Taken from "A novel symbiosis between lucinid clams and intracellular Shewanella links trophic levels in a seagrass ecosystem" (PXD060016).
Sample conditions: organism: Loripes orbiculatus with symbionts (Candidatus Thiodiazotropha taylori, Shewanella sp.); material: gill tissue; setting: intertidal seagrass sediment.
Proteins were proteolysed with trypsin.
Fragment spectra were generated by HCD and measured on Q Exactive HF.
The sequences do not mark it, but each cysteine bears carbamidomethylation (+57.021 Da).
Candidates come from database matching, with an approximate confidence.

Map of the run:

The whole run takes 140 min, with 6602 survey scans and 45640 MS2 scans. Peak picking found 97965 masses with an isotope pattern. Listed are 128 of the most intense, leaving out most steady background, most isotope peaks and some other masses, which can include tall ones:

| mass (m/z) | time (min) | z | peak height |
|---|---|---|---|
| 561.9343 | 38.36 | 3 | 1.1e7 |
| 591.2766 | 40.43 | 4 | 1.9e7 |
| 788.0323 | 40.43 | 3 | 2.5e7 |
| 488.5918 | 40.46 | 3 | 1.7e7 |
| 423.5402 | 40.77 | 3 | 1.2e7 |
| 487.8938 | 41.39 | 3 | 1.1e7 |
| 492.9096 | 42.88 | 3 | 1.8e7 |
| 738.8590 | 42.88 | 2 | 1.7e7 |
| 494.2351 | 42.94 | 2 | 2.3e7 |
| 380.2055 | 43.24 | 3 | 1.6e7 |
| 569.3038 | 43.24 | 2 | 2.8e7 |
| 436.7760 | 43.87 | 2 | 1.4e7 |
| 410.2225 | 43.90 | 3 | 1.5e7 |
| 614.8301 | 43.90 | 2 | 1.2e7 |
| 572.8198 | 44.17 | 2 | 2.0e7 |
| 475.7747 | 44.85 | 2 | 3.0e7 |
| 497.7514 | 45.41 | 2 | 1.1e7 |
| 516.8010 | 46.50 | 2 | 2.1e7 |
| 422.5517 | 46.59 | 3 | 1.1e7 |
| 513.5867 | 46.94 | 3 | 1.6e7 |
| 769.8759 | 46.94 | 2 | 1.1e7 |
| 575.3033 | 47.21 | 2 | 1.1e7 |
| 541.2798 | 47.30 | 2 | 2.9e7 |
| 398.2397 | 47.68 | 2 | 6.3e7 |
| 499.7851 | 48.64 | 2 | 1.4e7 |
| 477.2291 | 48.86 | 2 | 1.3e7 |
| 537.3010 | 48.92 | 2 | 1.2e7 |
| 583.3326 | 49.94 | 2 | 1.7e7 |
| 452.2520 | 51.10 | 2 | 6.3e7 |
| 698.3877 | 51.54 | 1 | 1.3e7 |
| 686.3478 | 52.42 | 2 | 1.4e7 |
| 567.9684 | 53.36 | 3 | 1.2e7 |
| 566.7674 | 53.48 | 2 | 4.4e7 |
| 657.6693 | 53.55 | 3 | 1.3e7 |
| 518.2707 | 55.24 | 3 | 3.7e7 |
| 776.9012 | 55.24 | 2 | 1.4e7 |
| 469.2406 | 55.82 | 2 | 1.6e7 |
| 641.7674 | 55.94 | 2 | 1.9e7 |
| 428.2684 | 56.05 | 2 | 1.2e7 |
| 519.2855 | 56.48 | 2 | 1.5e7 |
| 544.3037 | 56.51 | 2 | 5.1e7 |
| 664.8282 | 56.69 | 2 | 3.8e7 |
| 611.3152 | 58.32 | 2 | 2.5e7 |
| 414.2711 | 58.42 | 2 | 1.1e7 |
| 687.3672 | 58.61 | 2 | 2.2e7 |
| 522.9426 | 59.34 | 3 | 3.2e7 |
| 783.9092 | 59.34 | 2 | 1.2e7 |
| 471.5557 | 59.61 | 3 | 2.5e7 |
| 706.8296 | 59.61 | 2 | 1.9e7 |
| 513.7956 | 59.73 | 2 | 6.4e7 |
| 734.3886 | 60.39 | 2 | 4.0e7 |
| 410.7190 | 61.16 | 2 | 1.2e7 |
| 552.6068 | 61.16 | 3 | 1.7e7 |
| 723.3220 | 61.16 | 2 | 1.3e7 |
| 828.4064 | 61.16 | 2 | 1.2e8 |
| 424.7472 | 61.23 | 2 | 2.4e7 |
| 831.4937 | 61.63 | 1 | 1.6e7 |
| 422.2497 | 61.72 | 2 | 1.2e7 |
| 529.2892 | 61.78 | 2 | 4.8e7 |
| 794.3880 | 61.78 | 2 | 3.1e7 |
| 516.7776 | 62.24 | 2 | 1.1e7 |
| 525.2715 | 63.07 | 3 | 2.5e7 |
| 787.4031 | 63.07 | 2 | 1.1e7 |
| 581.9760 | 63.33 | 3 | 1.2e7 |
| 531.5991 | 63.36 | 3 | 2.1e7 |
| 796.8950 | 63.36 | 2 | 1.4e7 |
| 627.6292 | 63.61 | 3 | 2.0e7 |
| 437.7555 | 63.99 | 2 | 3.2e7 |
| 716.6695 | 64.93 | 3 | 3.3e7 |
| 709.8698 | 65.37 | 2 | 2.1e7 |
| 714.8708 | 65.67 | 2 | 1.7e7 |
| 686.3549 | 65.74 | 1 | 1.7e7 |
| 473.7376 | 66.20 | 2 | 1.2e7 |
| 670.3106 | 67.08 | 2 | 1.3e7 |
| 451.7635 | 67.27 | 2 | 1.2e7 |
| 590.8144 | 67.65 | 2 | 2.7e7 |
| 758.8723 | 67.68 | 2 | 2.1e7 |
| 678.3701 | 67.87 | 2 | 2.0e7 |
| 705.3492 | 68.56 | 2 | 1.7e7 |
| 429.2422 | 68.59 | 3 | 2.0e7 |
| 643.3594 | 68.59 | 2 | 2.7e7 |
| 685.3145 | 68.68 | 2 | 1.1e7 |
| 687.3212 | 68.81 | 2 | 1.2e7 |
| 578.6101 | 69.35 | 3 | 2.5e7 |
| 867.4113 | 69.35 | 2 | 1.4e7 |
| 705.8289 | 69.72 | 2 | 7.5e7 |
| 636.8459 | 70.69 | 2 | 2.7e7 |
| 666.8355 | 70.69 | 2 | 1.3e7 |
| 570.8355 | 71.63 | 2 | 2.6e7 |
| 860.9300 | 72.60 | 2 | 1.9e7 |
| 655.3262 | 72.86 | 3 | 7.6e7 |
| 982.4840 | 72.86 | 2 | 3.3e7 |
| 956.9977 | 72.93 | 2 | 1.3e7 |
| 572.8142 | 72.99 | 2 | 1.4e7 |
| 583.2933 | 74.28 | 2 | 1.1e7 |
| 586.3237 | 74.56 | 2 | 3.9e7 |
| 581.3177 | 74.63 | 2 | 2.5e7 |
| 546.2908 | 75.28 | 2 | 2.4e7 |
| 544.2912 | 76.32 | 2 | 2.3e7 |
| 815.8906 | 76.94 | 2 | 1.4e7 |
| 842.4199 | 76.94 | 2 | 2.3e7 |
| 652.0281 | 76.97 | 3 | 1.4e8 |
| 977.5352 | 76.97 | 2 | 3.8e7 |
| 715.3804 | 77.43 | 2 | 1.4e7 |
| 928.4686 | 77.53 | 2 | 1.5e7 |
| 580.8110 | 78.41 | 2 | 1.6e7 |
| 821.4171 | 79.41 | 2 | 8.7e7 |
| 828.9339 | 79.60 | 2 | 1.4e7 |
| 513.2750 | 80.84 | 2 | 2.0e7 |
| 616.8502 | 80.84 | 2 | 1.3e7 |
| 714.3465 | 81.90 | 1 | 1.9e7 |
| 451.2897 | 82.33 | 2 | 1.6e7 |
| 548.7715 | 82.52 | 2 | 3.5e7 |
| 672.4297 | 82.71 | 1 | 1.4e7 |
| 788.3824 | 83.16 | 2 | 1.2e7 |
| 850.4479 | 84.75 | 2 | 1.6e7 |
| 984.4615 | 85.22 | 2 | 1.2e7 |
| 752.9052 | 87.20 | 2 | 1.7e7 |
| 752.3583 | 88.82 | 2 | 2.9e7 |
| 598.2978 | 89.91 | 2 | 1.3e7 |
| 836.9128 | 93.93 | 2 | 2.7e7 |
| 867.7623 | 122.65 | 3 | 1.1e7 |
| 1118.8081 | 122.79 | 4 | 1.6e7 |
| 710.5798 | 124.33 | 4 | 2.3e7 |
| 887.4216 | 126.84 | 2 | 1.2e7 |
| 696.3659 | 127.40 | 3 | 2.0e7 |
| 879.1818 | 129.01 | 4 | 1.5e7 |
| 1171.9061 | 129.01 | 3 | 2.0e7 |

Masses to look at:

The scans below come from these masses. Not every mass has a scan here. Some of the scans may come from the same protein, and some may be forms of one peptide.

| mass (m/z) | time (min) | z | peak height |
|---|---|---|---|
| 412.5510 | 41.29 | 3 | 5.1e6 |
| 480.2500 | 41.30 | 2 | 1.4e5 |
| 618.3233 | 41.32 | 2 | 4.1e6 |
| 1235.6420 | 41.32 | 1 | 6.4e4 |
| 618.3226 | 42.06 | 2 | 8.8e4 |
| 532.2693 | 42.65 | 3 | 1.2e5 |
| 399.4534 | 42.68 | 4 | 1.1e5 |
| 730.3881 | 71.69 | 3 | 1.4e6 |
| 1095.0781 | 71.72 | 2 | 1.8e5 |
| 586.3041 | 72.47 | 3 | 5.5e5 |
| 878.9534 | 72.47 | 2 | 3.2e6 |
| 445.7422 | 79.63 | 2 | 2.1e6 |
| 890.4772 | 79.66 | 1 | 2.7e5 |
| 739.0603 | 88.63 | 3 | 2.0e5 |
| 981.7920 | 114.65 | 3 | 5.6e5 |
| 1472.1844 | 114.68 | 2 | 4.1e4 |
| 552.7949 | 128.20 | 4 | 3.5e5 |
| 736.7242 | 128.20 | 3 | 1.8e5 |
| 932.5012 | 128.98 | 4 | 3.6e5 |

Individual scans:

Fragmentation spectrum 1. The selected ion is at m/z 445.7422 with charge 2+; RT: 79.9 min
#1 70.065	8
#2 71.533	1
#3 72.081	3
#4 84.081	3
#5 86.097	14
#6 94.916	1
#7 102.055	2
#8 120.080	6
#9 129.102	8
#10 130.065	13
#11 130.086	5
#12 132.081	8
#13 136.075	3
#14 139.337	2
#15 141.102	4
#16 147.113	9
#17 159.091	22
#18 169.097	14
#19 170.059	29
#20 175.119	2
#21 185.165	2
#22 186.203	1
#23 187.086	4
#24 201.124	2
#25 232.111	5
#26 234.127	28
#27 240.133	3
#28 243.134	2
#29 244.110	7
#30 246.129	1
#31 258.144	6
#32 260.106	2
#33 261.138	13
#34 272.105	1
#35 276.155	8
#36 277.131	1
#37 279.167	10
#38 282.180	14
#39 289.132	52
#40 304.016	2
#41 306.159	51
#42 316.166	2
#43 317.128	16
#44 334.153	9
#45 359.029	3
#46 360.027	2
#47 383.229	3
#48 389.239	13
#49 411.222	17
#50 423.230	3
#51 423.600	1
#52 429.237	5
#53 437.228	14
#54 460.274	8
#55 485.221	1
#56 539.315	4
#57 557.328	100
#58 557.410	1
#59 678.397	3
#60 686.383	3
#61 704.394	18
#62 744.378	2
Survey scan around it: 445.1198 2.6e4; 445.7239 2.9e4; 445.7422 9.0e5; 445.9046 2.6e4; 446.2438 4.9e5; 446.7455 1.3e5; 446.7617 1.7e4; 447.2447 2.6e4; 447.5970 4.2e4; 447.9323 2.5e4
Matches:
- WFPALEK (near certain)
Source protein: Adenylyl-sulfate reductase subunit alpha (aprA, A0A9E4N5I0, Candidatus Thiodiazotropha)
Fragment ions:
* 557.33 = y5
* 306.16 = a2
* 159.09 = immonium W
* 704.39 = y6
* 411.22 = int(PALE)
* 86.10 = immonium L/I
* 169.10 = int(PA)
* 437.23 = p-NH3^2
* 282.18 = int(PAL)
* 389.24 = y3
* 279.17 = y5^2
* 147.11 = y1
* 334.15 = b2
* 129.10 = y1-H2O
* 276.16 = y2
* 70.07 = immonium P
* 460.27 = y4
* 120.08 = immonium F
* 258.14 = y2-H2O
* 130.09 = y1-NH3
* 539.32 = y5-H2O
* 141.10 = int(PA-CO)
* 84.08 = immonium K-NH3
* 686.38 = y6-H2O
* 243.13 = int(LE)
* 102.06 = immonium E
* 744.38 = b6
* 316.17 = int(FPA)

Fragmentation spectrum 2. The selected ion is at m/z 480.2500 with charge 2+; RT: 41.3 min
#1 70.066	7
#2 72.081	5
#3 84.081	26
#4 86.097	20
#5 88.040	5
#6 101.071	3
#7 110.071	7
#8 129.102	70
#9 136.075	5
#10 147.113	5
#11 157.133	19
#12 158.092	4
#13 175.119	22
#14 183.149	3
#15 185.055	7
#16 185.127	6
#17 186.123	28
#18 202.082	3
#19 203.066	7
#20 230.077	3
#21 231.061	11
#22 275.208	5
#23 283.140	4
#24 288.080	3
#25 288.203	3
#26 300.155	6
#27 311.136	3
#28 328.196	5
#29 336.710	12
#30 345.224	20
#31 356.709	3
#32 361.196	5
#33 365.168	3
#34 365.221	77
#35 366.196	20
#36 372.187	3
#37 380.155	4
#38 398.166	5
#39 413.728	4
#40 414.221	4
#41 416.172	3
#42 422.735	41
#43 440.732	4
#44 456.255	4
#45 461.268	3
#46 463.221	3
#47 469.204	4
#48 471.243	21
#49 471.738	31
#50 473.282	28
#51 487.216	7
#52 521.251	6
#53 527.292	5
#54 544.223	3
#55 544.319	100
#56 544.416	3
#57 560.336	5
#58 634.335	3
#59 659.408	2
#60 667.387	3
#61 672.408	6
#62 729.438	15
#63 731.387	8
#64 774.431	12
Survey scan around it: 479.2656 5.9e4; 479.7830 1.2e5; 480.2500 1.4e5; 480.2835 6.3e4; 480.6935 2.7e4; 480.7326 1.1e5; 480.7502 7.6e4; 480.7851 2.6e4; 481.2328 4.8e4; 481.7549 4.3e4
Matches:
- DDGKAQGIR (near certain)
Source protein: Adenylyl-sulfate reductase subunit alpha (aprA, A0A9E4N5I0, Candidatus Thiodiazotropha)
Fragment ions:
* 544.32 = y5
* 365.22 = y7^2
* 422.74 = y8^2
* 471.74 = p-NH3^2
* 473.28 = y4
* 186.12 = int(GK)
* 84.08 = immonium K-NH3
* 175.12 = y1
* 471.24 = p-H2O^2
* 345.22 = y3
* 86.10 = immonium L/I
* 729.44 = y7
* 336.71 = y6^2
* 231.06 = b2
* 203.07 = a2
* 487.22 = b5
* 672.41 = y6
* 398.17 = b4-H2O
* 88.04 = a1
* 328.20 = y3-NH3
* 527.29 = y5-NH3
* 413.73 = y8-H2O^2
* 414.22 = y8-NH3^2
* 469.20 = b5-H2O
* 456.26 = y4-NH3
* 158.09 = y1-NH3
* 356.71 = y7-NH3^2
* 416.17 = b4
* 101.07 = immonium Q
* 372.19 = int(DGKA)
* 288.08 = b3
* 288.20 = y2

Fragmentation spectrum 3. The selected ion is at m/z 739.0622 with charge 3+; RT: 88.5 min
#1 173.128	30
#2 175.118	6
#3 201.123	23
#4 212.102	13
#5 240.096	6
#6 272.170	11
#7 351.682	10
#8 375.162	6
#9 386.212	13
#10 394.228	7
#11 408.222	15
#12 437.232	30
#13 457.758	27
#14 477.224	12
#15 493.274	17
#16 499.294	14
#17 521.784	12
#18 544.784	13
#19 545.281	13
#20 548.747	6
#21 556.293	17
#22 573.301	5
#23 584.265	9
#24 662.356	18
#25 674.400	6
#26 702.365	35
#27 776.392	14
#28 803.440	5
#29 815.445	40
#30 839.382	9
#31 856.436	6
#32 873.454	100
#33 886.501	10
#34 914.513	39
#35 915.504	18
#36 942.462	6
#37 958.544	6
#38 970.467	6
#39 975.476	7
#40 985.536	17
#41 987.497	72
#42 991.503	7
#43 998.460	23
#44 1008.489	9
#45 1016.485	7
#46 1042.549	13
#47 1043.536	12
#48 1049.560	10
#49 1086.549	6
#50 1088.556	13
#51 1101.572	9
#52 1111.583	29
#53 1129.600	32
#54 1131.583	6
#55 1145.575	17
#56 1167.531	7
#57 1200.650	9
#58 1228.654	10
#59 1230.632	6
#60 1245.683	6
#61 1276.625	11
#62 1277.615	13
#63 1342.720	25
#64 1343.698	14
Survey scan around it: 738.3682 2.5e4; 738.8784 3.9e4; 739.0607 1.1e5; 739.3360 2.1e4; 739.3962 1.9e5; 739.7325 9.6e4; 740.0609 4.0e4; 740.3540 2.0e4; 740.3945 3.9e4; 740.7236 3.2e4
Matches:
- (+26)-IYRNEIVAGSVNPNYINPR (likely)
Source protein: Adenylyl-sulfate reductase subunit alpha (aprA, A0A9E4N5I0, Candidatus Thiodiazotropha), if the peptide is right
Fragment ions:
* 873.45 = y7
* 987.50 = y8
* 815.45 = b6
* 914.51 = b7
* 702.37 = b5
* 1129.60 = b10
* 437.23 = y7^2
* 1111.58 = b10-H2O
* 457.76 = b7^2
* 1342.72 = b12
* 662.36 = y5
* 985.54 = b8
* 556.29 = b4-NH3
* 493.27 = b8^2
* 408.22 = b6^2
* 776.39 = y6
* 499.29 = y4
* 1042.55 = b9
* 386.21 = y3
* 212.10 = int(NP)
* 521.78 = b9^2
* 272.17 = y2
* 1228.65 = b11
* 351.68 = b5^2
* 1230.63 = y11
* 375.16 = int(PNY)
* 175.12 = y1
* 970.47 = y8-NH3
* 1086.55 = y9
* 856.44 = y7-NH3

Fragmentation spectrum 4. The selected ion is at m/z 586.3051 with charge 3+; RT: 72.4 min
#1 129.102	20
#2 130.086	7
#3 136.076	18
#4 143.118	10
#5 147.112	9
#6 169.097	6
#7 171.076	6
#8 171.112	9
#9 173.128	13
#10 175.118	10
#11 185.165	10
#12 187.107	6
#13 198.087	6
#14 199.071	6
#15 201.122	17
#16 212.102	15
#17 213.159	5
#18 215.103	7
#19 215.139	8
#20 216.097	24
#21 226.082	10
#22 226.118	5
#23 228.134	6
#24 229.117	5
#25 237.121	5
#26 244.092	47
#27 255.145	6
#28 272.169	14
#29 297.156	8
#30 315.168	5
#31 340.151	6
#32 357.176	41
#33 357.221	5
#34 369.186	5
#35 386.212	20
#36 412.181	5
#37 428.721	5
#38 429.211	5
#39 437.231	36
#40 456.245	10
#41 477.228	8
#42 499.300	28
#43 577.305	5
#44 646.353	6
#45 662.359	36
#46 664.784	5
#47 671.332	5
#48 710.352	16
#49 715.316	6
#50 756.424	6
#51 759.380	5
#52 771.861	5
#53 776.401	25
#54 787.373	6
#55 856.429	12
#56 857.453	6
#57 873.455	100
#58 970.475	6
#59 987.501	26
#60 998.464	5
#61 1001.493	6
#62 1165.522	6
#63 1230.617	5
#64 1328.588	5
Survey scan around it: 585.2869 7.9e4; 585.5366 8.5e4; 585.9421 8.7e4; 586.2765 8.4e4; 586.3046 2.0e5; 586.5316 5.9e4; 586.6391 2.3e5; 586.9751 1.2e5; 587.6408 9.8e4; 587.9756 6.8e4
Matches:
- NEIVAGSVNPNYINPR (near certain)
Source protein: Adenylyl-sulfate reductase subunit alpha (aprA, A0A9E4N5I0, Candidatus Thiodiazotropha)
Fragment ions:
* 873.46 = y7
* 244.09 = b2
* 357.18 = b3
* 437.23 = y7^2
* 662.36 = y5
* 499.30 = y4
* 987.50 = y8
* 776.40 = y6
* 216.10 = a2
* 386.21 = y3
* 136.08 = immonium Y
* 212.10 = int(NP)
* 272.17 = y2
* 856.43 = y7-NH3
* 456.25 = b4
* 143.12 = int(VA-CO)
* 185.17 = int(IV-CO)
* 175.12 = y1
* 226.08 = b2-H2O
* 171.11 = int(VA)
* 970.48 = y8-NH3
* 169.10 = int(SV-H2O)
* 255.15 = y2-NH3
* 187.11 = int(SV)
* 228.13 = int(IN)
* 340.15 = b3-NH3
* 759.38 = y6-NH3
* 1230.62 = y11
* 369.19 = y3-NH3
* 428.72 = y7-NH3^2
* 671.33 = b7
* 213.16 = int(IV)
* 315.17 = int(VAGS)

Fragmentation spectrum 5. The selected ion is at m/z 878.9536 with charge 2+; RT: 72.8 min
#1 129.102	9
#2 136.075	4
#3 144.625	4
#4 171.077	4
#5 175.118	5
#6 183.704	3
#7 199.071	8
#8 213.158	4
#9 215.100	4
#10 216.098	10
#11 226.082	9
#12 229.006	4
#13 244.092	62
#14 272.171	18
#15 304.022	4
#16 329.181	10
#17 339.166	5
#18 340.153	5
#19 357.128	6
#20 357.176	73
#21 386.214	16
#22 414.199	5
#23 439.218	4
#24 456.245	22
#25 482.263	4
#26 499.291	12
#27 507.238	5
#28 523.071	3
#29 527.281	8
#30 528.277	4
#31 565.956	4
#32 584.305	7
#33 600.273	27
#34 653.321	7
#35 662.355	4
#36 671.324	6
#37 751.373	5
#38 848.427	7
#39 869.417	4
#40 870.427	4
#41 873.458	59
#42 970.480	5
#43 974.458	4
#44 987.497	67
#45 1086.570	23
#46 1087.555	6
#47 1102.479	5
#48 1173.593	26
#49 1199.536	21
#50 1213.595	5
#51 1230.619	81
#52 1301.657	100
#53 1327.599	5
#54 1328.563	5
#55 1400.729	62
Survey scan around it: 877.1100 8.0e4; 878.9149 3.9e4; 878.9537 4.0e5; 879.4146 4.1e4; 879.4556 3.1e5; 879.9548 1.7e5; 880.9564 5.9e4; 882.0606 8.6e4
Same neutral mass as scan 4, in a different charge state and at about the same time. The peaks in common include that scan's y1, y2, y3, y4, y5, y7, y8 and y11.
Matches:
- NEIVAGSVNPNYINPR (near certain)
Source protein: Adenylyl-sulfate reductase subunit alpha (aprA, A0A9E4N5I0, Candidatus Thiodiazotropha)
Fragment ions:
* 1301.66 = y12
* 1230.62 = y11
* 357.18 = b3
* 987.50 = y8
* 1400.73 = y13
* 244.09 = b2
* 873.46 = y7
* 1173.59 = y10
* 1086.57 = y9
* 456.25 = b4
* 272.17 = y2
* 386.21 = y3
* 499.29 = y4
* 216.10 = a2
* 329.18 = a3
* 226.08 = b2-H2O
* 527.28 = b5
* 653.32 = b7-H2O
* 584.31 = b6
* 671.32 = b7
* 340.15 = b3-NH3
* 175.12 = y1
* 970.48 = y8-NH3
* 339.17 = b3-H2O
* 1213.60 = y11-NH3
* 136.08 = immonium Y
* 439.22 = b4-NH3
* 870.43 = p-NH3^2
* 213.16 = int(IV)
* 662.36 = y5
* 482.26 = y4-NH3

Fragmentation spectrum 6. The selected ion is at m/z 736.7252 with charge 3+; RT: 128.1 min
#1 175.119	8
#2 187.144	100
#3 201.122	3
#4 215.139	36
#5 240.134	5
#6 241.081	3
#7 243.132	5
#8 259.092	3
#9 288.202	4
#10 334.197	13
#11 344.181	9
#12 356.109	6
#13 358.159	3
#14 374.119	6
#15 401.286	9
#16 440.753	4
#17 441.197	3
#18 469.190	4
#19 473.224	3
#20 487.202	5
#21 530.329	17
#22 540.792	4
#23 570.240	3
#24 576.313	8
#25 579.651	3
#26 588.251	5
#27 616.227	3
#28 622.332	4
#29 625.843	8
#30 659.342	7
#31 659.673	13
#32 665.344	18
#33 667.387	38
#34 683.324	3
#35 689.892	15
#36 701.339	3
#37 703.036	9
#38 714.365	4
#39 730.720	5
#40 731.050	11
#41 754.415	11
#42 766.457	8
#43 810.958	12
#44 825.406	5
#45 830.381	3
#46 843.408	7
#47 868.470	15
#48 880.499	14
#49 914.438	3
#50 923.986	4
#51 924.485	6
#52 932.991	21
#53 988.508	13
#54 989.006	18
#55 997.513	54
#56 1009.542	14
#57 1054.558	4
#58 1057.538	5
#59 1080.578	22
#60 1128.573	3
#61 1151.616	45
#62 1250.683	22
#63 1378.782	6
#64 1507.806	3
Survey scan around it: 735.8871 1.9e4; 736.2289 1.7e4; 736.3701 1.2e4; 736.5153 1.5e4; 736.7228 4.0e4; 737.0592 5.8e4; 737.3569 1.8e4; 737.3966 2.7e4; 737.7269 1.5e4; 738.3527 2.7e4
Matches:
- TLEEDLEKVAAENVHELLR (near certain)
Source protein: Adenylyl-sulfate reductase subunit alpha (aprA, A0A9E4N5I0, Candidatus Thiodiazotropha)
Fragment ions:
* 187.14 = a2
* 997.51 = y17^2
* 1151.62 = y10
* 667.39 = y5
* 215.14 = b2
* 1080.58 = y9
* 1250.68 = y11
* 932.99 = y16^2
* 665.34 = y17^3
* 989.01 = y17-NH3^2
* 530.33 = y4
* 689.89 = y12^2
* 868.47 = y15^2
* 880.50 = y7
* 1009.54 = y8
* 334.20 = y5^2
* 988.51 = y17-H2O^2
* 810.96 = y14^2
* 731.05 = p-NH3^3
* 754.42 = y13^2
* 703.04 = y18^3
* 401.29 = y3
* 344.18 = b3
* 175.12 = y1
* 766.46 = y6
* 625.84 = y11^2
* 576.31 = y10^2
* 924.49 = y16-NH3^2
* 356.11 = int(EED-H2O)
* 1378.78 = y12
* 374.12 = int(EED)
* 588.25 = b5
* 730.72 = p-H2O^3
* 487.20 = int(LEED)
* 243.13 = int(LE)
* 1057.54 = b9
* 440.75 = y7^2
* 622.33 = y16^3
* 540.79 = y9^2
* 923.99 = y16-H2O^2
* 288.20 = y2
* 358.16 = int(EDL)
* 1128.57 = b10
* 570.24 = b5-H2O
* 241.08 = int(EE-H2O)
* 259.09 = int(EE)
* 473.22 = b4
* 683.32 = b6-H2O
* 701.34 = b6
* 830.38 = b7

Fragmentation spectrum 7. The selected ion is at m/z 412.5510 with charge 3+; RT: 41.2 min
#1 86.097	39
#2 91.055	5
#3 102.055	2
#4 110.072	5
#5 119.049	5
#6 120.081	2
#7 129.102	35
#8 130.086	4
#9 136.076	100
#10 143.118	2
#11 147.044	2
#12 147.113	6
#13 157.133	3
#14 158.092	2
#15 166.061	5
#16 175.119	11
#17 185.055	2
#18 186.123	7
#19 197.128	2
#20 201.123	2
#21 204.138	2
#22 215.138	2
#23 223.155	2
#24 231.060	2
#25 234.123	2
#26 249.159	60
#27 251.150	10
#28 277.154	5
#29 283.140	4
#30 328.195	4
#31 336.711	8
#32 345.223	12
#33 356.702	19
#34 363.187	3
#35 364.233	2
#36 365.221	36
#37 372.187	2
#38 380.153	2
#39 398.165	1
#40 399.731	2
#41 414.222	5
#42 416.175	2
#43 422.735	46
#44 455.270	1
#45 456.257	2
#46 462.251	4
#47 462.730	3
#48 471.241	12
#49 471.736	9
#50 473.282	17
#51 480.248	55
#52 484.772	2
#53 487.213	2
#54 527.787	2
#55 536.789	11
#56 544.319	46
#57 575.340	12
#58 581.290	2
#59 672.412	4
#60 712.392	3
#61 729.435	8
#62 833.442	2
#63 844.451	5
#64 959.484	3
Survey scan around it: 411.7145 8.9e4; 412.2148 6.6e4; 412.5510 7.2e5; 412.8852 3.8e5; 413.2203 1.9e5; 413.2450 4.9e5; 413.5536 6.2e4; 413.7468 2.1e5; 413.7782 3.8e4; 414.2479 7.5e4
Compared with scan 2, the neutral mass is about 276.15 Da heavier. The peaks in common include scan 2's y3, y4, y5, y6, y6^2, y7, y7^2 and y8^2.
Matches:
- YIDDGKAQGIR (near certain)
Source protein: Adenylyl-sulfate reductase subunit alpha (aprA, A0A9E4N5I0, Candidatus Thiodiazotropha)
Fragment ions:
* 136.08 = immonium Y
* 249.16 = a2
* 480.25 = y9^2
* 544.32 = y5
* 422.74 = y8^2
* 86.10 = immonium L/I
* 365.22 = y7^2
* 473.28 = y4
* 471.24 = y9-H2O^2
* 345.22 = y3
* 536.79 = y10^2
* 175.12 = y1
* 471.74 = y9-NH3^2
* 336.71 = y6^2
* 729.44 = y7
* 186.12 = int(GK)
* 414.22 = y8-NH3^2
* 277.15 = b2
* 328.20 = y3-NH3
* 672.41 = y6
* 959.48 = y9
* 527.79 = y10-H2O^2
* 231.06 = int(DD)
* 456.26 = y4-NH3
* 416.18 = int(DDGK)
* 372.19 = int(DGKA)
* 158.09 = y1-NH3
* 455.27 = y4-H2O

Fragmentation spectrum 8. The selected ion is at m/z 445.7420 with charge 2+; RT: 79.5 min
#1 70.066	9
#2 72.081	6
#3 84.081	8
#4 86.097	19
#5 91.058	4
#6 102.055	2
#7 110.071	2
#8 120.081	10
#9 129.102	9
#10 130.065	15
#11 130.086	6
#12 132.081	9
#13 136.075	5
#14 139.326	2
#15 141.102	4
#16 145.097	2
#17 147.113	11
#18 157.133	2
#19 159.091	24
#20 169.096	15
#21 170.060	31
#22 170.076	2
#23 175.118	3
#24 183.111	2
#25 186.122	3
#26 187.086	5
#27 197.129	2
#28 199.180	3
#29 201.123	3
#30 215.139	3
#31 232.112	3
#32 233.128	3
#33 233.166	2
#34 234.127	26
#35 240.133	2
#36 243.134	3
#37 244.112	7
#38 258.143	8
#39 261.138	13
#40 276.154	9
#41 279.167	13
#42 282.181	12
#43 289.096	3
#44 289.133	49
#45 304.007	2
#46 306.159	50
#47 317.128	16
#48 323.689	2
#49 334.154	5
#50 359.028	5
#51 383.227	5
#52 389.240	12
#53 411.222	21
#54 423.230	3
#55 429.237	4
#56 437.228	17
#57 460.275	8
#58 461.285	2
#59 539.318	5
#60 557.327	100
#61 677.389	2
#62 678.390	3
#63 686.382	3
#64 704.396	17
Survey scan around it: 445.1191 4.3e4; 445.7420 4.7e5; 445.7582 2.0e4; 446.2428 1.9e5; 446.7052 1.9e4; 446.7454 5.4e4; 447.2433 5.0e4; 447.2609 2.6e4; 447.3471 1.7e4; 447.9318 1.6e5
The same precursor as scan 1 and at about the same time. Recurring here: scan 1's b2, y1, y2, y3, y4, y5, y5^2 and y6.
Matches:
- WFPALEK (near certain)
Source protein: Adenylyl-sulfate reductase subunit alpha (aprA, A0A9E4N5I0, Candidatus Thiodiazotropha)
Fragment ions:
* 557.33 = y5
* 306.16 = a2
* 159.09 = immonium W
* 411.22 = int(PALE)
* 86.10 = immonium L/I
* 704.40 = y6
* 437.23 = p-NH3^2
* 169.10 = int(PA)
* 279.17 = y5^2
* 389.24 = y3
* 282.18 = int(PAL)
* 147.11 = y1
* 120.08 = immonium F
* 129.10 = y1-H2O
* 70.07 = immonium P
* 276.15 = y2
* 258.14 = y2-H2O
* 460.28 = y4
* 84.08 = immonium K-NH3
* 130.09 = y1-NH3
* 334.15 = b2
* 539.32 = y5-H2O
* 141.10 = int(PA-CO)
* 686.38 = y6-H2O
* 215.14 = int(LE-CO)
* 243.13 = int(LE)
* 102.06 = immonium E

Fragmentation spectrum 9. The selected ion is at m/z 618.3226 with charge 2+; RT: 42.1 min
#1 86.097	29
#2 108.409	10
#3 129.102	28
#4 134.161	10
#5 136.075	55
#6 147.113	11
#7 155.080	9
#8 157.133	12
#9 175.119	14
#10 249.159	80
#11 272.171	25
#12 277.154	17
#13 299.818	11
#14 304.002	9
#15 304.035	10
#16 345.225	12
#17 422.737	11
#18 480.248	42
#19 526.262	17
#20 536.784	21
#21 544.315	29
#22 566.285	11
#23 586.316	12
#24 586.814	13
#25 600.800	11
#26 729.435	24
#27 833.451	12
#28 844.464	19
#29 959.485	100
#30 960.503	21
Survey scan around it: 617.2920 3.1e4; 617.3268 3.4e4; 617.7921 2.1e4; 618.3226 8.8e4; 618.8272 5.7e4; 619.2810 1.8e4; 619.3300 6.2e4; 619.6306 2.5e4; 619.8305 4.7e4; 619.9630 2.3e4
Same neutral mass as scan 7, in a different charge state. Shared peaks include scan 7's y1, y3, y5, y7, y8^2, y9, y9^2 and y10^2.
Matches:
- YIDDGKAQGIR (near certain)
Source protein: Adenylyl-sulfate reductase subunit alpha (aprA, A0A9E4N5I0, Candidatus Thiodiazotropha)
Fragment ions:
* 959.49 = y9
* 249.16 = a2
* 136.08 = immonium Y
* 480.25 = y9^2
* 544.32 = y5
* 86.10 = immonium L/I
* 729.44 = y7
* 536.78 = y10^2
* 844.46 = y8
* 277.15 = b2
* 175.12 = y1
* 345.23 = y3
* 422.74 = y8^2

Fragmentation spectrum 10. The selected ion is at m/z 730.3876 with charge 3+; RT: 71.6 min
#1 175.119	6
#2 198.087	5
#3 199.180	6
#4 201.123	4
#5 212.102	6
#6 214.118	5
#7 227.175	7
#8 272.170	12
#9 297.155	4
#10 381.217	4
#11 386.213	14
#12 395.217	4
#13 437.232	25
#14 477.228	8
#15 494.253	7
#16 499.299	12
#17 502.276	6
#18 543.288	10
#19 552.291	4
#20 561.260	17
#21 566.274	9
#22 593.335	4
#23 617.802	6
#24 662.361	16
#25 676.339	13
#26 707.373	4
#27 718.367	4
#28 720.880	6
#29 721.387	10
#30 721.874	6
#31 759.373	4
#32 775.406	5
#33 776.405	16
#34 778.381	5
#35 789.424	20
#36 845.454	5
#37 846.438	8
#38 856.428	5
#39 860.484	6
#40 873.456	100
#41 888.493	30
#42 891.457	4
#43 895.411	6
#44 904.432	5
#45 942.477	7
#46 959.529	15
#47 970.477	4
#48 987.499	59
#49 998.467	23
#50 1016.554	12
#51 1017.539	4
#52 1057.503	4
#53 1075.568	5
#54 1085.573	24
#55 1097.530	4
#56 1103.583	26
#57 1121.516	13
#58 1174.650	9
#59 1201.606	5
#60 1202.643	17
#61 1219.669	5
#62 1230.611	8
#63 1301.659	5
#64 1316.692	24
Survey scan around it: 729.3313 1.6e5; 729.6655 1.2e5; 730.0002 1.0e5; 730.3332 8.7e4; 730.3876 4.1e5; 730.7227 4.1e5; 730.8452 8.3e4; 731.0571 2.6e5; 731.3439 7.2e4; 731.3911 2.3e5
Against scan 4, this peptide measures about 432.25 Da heavier. Shared peaks include that scan's y3, y4, y5, y6, y7, y7^2, y8 and y11. Shifted by that mass: scan 4's b2 to 676.34 (b5 here), b3 to 789.42 (b6 here), b4 to 888.49 (b7 here), b7 to 1103.58 (b10 here).
Matches:
- IYRNEIVAGSVNPNYINPR (near certain)
Source protein: Adenylyl-sulfate reductase subunit alpha (aprA, A0A9E4N5I0, Candidatus Thiodiazotropha)
Fragment ions:
* 873.46 = y7
* 987.50 = y8
* 888.49 = b7
* 1103.58 = b10
* 437.23 = y7^2
* 1316.69 = b12
* 1085.57 = b10-H2O
* 789.42 = b6
* 1202.64 = b11
* 662.36 = y5
* 776.41 = y6
* 959.53 = b8
* 386.21 = y3
* 676.34 = b5
* 1016.55 = b9
* 499.30 = y4
* 272.17 = y2
* 543.29 = b10-H2O^2
* 1174.65 = a11
* 1230.61 = y11
* 494.25 = y8^2
* 212.10 = int(NP)
* 175.12 = y1
* 856.43 = y7-NH3
* 1301.66 = y12
* 214.12 = int(VN)
* 552.29 = b10^2
* 970.48 = y8-NH3
* 707.37 = b13^2
* 759.37 = y6-NH3
* 395.22 = b6^2

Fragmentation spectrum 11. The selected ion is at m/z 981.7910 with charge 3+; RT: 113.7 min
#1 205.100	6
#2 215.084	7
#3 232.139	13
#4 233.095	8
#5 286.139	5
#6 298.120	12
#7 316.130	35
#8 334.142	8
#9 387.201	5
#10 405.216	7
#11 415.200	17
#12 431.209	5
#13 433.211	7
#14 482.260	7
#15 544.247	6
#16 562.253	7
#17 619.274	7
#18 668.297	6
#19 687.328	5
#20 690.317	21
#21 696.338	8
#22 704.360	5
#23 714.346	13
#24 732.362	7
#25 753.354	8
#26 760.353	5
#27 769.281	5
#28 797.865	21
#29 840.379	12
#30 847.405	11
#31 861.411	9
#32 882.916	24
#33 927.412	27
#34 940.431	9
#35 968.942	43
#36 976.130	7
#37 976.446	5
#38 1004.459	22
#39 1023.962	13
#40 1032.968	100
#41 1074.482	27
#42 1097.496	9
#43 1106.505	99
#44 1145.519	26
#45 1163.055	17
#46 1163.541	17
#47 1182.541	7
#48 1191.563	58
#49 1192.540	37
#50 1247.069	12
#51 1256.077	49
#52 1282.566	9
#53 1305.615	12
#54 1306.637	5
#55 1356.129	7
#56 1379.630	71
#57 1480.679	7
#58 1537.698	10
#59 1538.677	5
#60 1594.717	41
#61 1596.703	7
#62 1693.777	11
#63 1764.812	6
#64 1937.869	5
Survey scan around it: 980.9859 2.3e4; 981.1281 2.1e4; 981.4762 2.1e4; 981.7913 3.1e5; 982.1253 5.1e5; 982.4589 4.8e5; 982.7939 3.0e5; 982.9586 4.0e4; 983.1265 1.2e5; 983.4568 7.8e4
Matches:
- MTTVEGLFGAGDAVGGTPHAFSSGSFTEGR (near certain)
Source protein: Adenylyl-sulfate reductase subunit alpha (aprA, A0A9E4N5I0, Candidatus Thiodiazotropha)
Fragment ions:
* 1032.97 = y22^2
* 1106.51 = y23^2
* 1379.63 = y13
* 1191.56 = y25^2
* 1256.08 = y26^2
* 968.94 = y20^2
* 1594.72 = y16
* 316.13 = b3-H2O
* 927.41 = y9
* 1074.48 = y10
* 1145.52 = y11
* 882.92 = y18^2
* 1004.46 = y21^2
* 690.32 = y13^2
* 797.87 = y16^2
* 1163.06 = y24^2
* 415.20 = b4-H2O
* 714.35 = b7-H2O
* 232.14 = y2
* 1023.96 = y22-H2O^2
* 1247.07 = y26-H2O^2
* 1305.62 = y27^2
* 840.38 = y8
* 847.41 = y17^2
* 1693.78 = y17
* 1537.70 = y15
* 1097.50 = y23-H2O^2
* 1282.57 = y12
* 861.41 = b8-H2O
* 940.43 = y19^2
* 753.35 = y7
* 696.34 = y6
* 233.10 = b2
* 334.14 = b3
* 562.25 = b5
* 433.21 = b4
* 619.27 = b6
* 1480.68 = y14
* 732.36 = b7
* 1356.13 = y28^2
* 215.08 = b2-H2O
* 1182.54 = y25-H2O^2
* 405.22 = a4
* 1764.81 = y18
* 205.10 = a2
* 544.25 = b5-H2O
* 704.36 = a7
* 760.35 = y15-H2O^2
* 286.14 = int(VEG)
* 431.21 = int(TTVE)

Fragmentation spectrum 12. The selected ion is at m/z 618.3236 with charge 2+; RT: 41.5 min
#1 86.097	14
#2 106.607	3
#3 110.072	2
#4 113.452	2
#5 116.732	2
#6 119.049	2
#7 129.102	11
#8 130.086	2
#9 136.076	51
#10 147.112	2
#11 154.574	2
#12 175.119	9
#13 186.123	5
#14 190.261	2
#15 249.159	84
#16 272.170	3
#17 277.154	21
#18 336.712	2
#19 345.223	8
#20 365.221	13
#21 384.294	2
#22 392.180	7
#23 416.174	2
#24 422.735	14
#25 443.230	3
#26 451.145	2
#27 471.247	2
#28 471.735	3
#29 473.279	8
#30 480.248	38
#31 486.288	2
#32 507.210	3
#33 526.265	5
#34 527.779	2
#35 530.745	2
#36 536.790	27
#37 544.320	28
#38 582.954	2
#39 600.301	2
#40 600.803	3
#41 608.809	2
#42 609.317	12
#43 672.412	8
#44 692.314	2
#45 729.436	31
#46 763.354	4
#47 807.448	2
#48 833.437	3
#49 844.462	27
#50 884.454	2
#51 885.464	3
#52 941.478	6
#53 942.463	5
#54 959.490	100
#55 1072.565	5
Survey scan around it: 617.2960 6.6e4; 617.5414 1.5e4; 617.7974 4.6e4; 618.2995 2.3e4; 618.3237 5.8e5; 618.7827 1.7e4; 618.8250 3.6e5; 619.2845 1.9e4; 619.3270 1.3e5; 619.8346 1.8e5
The same neutral mass as scan 7, in a different charge state and at about the same time. Shared peaks include that scan's y6, y6^2, y7, y7^2, y8^2, y9, y9^2 and y10^2.
Matches:
- YIDDGKAQGIR (near certain)
Source protein: Adenylyl-sulfate reductase subunit alpha (aprA, A0A9E4N5I0, Candidatus Thiodiazotropha)
Fragment ions:
* 959.49 = y9
* 249.16 = a2
* 136.08 = immonium Y
* 480.25 = y9^2
* 729.44 = y7
* 544.32 = y5
* 536.79 = y10^2
* 844.46 = y8
* 277.15 = b2
* 422.74 = y8^2
* 86.10 = immonium L/I
* 365.22 = y7^2
* 609.32 = p-H2O^2
* 175.12 = y1
* 345.22 = y3
* 473.28 = y4
* 672.41 = y6
* 392.18 = b3
* 941.48 = y9-H2O
* 1072.57 = y10
* 942.46 = y9-NH3
* 186.12 = int(GK)
* 763.35 = b7
* 471.74 = y9-NH3^2
* 507.21 = b4
* 527.78 = y10-H2O^2
* 471.25 = y9-H2O^2
* 416.17 = int(DDGK)
* 336.71 = y6^2

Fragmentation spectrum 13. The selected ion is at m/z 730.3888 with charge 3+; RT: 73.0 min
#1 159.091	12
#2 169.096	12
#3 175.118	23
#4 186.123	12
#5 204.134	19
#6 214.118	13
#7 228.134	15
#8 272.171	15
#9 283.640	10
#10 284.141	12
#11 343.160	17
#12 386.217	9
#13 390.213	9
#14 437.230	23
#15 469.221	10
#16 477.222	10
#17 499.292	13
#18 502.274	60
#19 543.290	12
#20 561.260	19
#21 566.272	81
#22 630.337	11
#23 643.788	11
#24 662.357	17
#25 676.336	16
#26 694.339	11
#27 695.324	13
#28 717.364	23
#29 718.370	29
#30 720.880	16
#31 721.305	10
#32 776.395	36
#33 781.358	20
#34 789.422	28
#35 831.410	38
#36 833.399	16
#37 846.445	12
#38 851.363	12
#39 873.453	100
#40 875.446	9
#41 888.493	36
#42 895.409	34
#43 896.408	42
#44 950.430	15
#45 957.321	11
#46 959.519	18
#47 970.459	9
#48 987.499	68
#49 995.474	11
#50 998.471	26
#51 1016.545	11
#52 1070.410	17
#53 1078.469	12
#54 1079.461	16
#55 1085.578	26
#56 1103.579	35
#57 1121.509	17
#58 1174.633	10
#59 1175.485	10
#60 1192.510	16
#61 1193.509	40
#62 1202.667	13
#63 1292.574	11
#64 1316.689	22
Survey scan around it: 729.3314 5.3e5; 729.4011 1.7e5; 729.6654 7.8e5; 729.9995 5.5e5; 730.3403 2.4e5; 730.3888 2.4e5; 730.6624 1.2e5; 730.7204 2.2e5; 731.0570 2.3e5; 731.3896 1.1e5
Same precursor as scan 10. Recurring here: that scan's y2, y3, y4, y5, y6, y7, y7^2 and y8.
Matches:
- IYRNEIVAGSVNPNYINPR (near certain)
Source protein: Adenylyl-sulfate reductase subunit alpha (aprA, A0A9E4N5I0, Candidatus Thiodiazotropha)
Fragment ions:
* 873.45 = y7
* 987.50 = y8
* 888.49 = b7
* 776.40 = y6
* 1103.58 = b10
* 789.42 = b6
* 1085.58 = b10-H2O
* 175.12 = y1
* 437.23 = y7^2
* 1316.69 = b12
* 959.52 = b8
* 662.36 = y5
* 676.34 = b5
* 228.13 = int(VAG)
* 272.17 = y2
* 1202.67 = b11
* 499.29 = y4
* 543.29 = b10-H2O^2
* 1016.55 = b9
* 970.46 = y8-NH3
* 386.22 = y3

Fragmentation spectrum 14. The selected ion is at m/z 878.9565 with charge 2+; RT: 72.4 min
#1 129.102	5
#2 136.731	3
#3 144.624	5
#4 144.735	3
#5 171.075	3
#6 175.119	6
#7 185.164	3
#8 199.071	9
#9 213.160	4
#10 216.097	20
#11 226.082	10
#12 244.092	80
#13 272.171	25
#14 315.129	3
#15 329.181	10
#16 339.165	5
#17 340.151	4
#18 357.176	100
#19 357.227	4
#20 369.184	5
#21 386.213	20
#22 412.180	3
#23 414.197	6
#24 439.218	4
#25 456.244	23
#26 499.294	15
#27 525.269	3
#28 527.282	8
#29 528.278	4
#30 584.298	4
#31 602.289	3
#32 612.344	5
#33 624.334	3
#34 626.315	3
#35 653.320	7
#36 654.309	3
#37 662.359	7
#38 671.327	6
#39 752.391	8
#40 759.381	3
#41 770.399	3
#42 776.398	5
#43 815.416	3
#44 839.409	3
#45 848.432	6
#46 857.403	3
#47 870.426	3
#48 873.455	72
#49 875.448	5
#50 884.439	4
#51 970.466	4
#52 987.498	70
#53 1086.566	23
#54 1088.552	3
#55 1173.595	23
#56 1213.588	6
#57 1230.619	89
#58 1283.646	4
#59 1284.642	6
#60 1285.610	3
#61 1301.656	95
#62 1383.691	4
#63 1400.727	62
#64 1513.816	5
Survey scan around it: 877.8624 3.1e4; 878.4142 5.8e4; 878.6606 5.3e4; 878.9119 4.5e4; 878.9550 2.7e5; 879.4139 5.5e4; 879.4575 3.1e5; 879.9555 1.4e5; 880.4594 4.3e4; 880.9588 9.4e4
The same neutral mass as scan 4, in a different charge state and at about the same time. The peaks in common include scan 4's y2, y3, y4, y5, y6, y7, y8 and y11.
Matches:
- NEIVAGSVNPNYINPR (near certain)
Source protein: Adenylyl-sulfate reductase subunit alpha (aprA, A0A9E4N5I0, Candidatus Thiodiazotropha)
Fragment ions:
* 357.18 = b3
* 1301.66 = y12
* 1230.62 = y11
* 244.09 = b2
* 873.46 = y7
* 987.50 = y8
* 1400.73 = y13
* 272.17 = y2
* 1173.60 = y10
* 1086.57 = y9
* 456.24 = b4
* 386.21 = y3
* 216.10 = a2
* 499.29 = y4
* 226.08 = b2-H2O
* 329.18 = a3
* 527.28 = b5
* 752.39 = b8-H2O
* 662.36 = y5
* 653.32 = b7-H2O
* 1284.64 = y12-NH3
* 175.12 = y1
* 671.33 = b7
* 1213.59 = y11-NH3
* 1513.82 = y14
* 339.17 = b3-H2O
* 369.18 = y3-NH3
* 776.40 = y6
* 340.15 = b3-NH3
* 884.44 = b9
* 1383.69 = y13-NH3
* 584.30 = b6
* 970.47 = y8-NH3
* 1283.65 = y12-H2O
* 439.22 = b4-NH3
* 213.16 = int(IV)
* 602.29 = int(PNYIN)
* 759.38 = y6-NH3
* 870.43 = p-NH3^2
* 185.16 = int(IV-CO)
* 770.40 = b8
* 654.31 = b7-NH3

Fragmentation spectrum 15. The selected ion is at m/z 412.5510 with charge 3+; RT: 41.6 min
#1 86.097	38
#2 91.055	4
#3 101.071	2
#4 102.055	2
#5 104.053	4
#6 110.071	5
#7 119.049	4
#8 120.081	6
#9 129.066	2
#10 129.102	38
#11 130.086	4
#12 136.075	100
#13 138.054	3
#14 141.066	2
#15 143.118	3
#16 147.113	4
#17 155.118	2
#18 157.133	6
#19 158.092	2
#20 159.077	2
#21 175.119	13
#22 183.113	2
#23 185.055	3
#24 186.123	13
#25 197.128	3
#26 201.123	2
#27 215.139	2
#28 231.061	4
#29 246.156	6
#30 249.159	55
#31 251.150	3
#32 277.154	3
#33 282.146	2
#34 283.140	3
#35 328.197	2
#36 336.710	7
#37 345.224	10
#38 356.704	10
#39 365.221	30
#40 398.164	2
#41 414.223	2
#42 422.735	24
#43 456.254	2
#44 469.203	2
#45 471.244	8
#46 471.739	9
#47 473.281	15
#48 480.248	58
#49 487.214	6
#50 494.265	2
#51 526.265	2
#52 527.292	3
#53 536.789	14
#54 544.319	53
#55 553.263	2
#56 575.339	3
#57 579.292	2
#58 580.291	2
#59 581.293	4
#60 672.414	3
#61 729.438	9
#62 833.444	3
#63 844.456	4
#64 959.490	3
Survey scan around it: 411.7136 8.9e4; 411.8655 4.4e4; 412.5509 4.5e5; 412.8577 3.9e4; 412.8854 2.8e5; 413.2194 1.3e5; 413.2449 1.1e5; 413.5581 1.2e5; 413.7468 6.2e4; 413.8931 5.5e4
Same precursor as scan 7 and at about the same time. Recurring here: that scan's y6, y6^2, y7, y7^2, y8^2, y9, y9^2 and y10^2.
Matches:
- YIDDGKAQGIR (near certain)
Source protein: Adenylyl-sulfate reductase subunit alpha (aprA, A0A9E4N5I0, Candidatus Thiodiazotropha)
Fragment ions:
* 136.08 = immonium Y
* 480.25 = y9^2
* 249.16 = a2
* 544.32 = y5
* 86.10 = immonium L/I
* 365.22 = y7^2
* 422.74 = y8^2
* 473.28 = y4
* 536.79 = y10^2
* 175.12 = y1
* 186.12 = int(GK)
* 356.70 = y7-NH3^2
* 345.22 = y3
* 729.44 = y7
* 471.74 = y9-NH3^2
* 471.24 = y9-H2O^2
* 336.71 = y6^2
* 844.46 = y8
* 231.06 = int(DD)
* 672.41 = y6
* 277.15 = b2
* 959.49 = y9
* 527.29 = y5-NH3
* 158.09 = y1-NH3
* 456.25 = y4-NH3
* 101.07 = immonium Q
* 414.22 = y8-NH3^2
* 328.20 = y3-NH3

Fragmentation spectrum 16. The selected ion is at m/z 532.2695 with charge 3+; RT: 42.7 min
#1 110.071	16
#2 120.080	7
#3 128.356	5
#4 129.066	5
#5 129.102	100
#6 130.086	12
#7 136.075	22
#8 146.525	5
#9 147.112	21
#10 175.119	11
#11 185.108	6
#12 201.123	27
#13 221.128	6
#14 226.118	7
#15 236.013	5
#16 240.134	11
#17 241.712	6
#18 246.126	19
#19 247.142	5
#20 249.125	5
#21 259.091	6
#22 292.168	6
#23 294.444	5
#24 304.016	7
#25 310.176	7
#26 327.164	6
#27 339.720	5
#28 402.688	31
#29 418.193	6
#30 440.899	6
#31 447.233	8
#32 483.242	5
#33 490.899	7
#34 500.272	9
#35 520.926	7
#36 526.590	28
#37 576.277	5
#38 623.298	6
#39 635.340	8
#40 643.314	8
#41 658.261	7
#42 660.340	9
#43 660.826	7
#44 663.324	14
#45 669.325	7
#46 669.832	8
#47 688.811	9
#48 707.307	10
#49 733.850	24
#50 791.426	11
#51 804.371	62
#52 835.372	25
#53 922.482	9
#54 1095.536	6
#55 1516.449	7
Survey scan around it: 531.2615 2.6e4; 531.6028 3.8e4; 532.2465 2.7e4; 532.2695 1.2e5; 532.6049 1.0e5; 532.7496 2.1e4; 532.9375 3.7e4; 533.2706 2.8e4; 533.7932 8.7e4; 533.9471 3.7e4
Matches:
- KEEIYKPMEHYK (near certain)
Source protein: Adenylyl-sulfate reductase subunit alpha (aprA, A0A9E4N5I0, Candidatus Thiodiazotropha)
Fragment ions:
* 129.10 = y1-H2O
* 804.37 = y6
* 402.69 = y6^2
* 526.59 = p-NH3^3
* 733.85 = y11^2
* 136.08 = immonium Y
* 147.11 = y1
* 110.07 = immonium H
* 663.32 = b5
* 130.09 = y1-NH3
* 240.13 = b2-H2O
* 791.43 = b6
* 707.31 = y5
* 500.27 = b4
* 447.23 = y3
* 643.31 = b10^2
* 635.34 = a5
* 669.83 = y10^2 isotope
* 658.26 = int(PMEHY)
* 310.18 = y2
* 660.83 = y10-NH3^2
* 669.33 = y10^2
* 1095.54 = y8
* 259.09 = int(EE)
* 576.28 = y4
* 483.24 = b4-NH3

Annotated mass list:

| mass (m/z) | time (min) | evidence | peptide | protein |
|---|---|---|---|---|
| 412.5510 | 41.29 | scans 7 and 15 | YIDDGKAQGIR | aprA |
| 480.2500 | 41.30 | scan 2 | DDGKAQGIR | aprA |
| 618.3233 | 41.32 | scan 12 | YIDDGKAQGIR | aprA |
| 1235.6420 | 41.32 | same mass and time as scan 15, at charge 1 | YIDDGKAQGIR | aprA |
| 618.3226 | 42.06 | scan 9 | YIDDGKAQGIR | aprA |
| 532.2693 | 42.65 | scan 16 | KEEIYKPMEHYK | aprA |
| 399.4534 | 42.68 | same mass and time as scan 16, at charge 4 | KEEIYKPMEHYK | aprA |
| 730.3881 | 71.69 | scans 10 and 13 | IYRNEIVAGSVNPNYINPR | aprA |
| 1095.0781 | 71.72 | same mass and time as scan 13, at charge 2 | IYRNEIVAGSVNPNYINPR | aprA |
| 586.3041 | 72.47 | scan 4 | NEIVAGSVNPNYINPR | aprA |
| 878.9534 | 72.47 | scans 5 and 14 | NEIVAGSVNPNYINPR | aprA |
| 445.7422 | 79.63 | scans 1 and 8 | WFPALEK | aprA |
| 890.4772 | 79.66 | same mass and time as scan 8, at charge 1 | WFPALEK | aprA |
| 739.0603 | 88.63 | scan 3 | (+26)-IYRNEIVAGSVNPNYINPR (uncertain) | aprA, if the peptide is right |
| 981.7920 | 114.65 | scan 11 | MTTVEGLFGAGDAVGGTPHAFSSGSFTEGR | aprA |
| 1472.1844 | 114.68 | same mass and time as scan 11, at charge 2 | MTTVEGLFGAGDAVGGTPHAFSSGSFTEGR | aprA |
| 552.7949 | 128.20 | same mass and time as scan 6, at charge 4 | TLEEDLEKVAAENVHELLR | aprA |
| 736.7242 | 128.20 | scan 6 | TLEEDLEKVAAENVHELLR | aprA |
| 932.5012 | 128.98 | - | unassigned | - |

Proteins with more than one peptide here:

- Scans 1, 2, 4, 5, 6, 7, 8, 9, 10, 11, 12, 13, 14, 15 and 16: 8 peptides of Adenylyl-sulfate reductase subunit alpha (aprA, A0A9E4N5I0, Candidatus Thiodiazotropha). These scans cover residues 278-284, 406-435, 444-454, 464-494 and 531-549 of its 635 residues. Scan 3 may belong here too.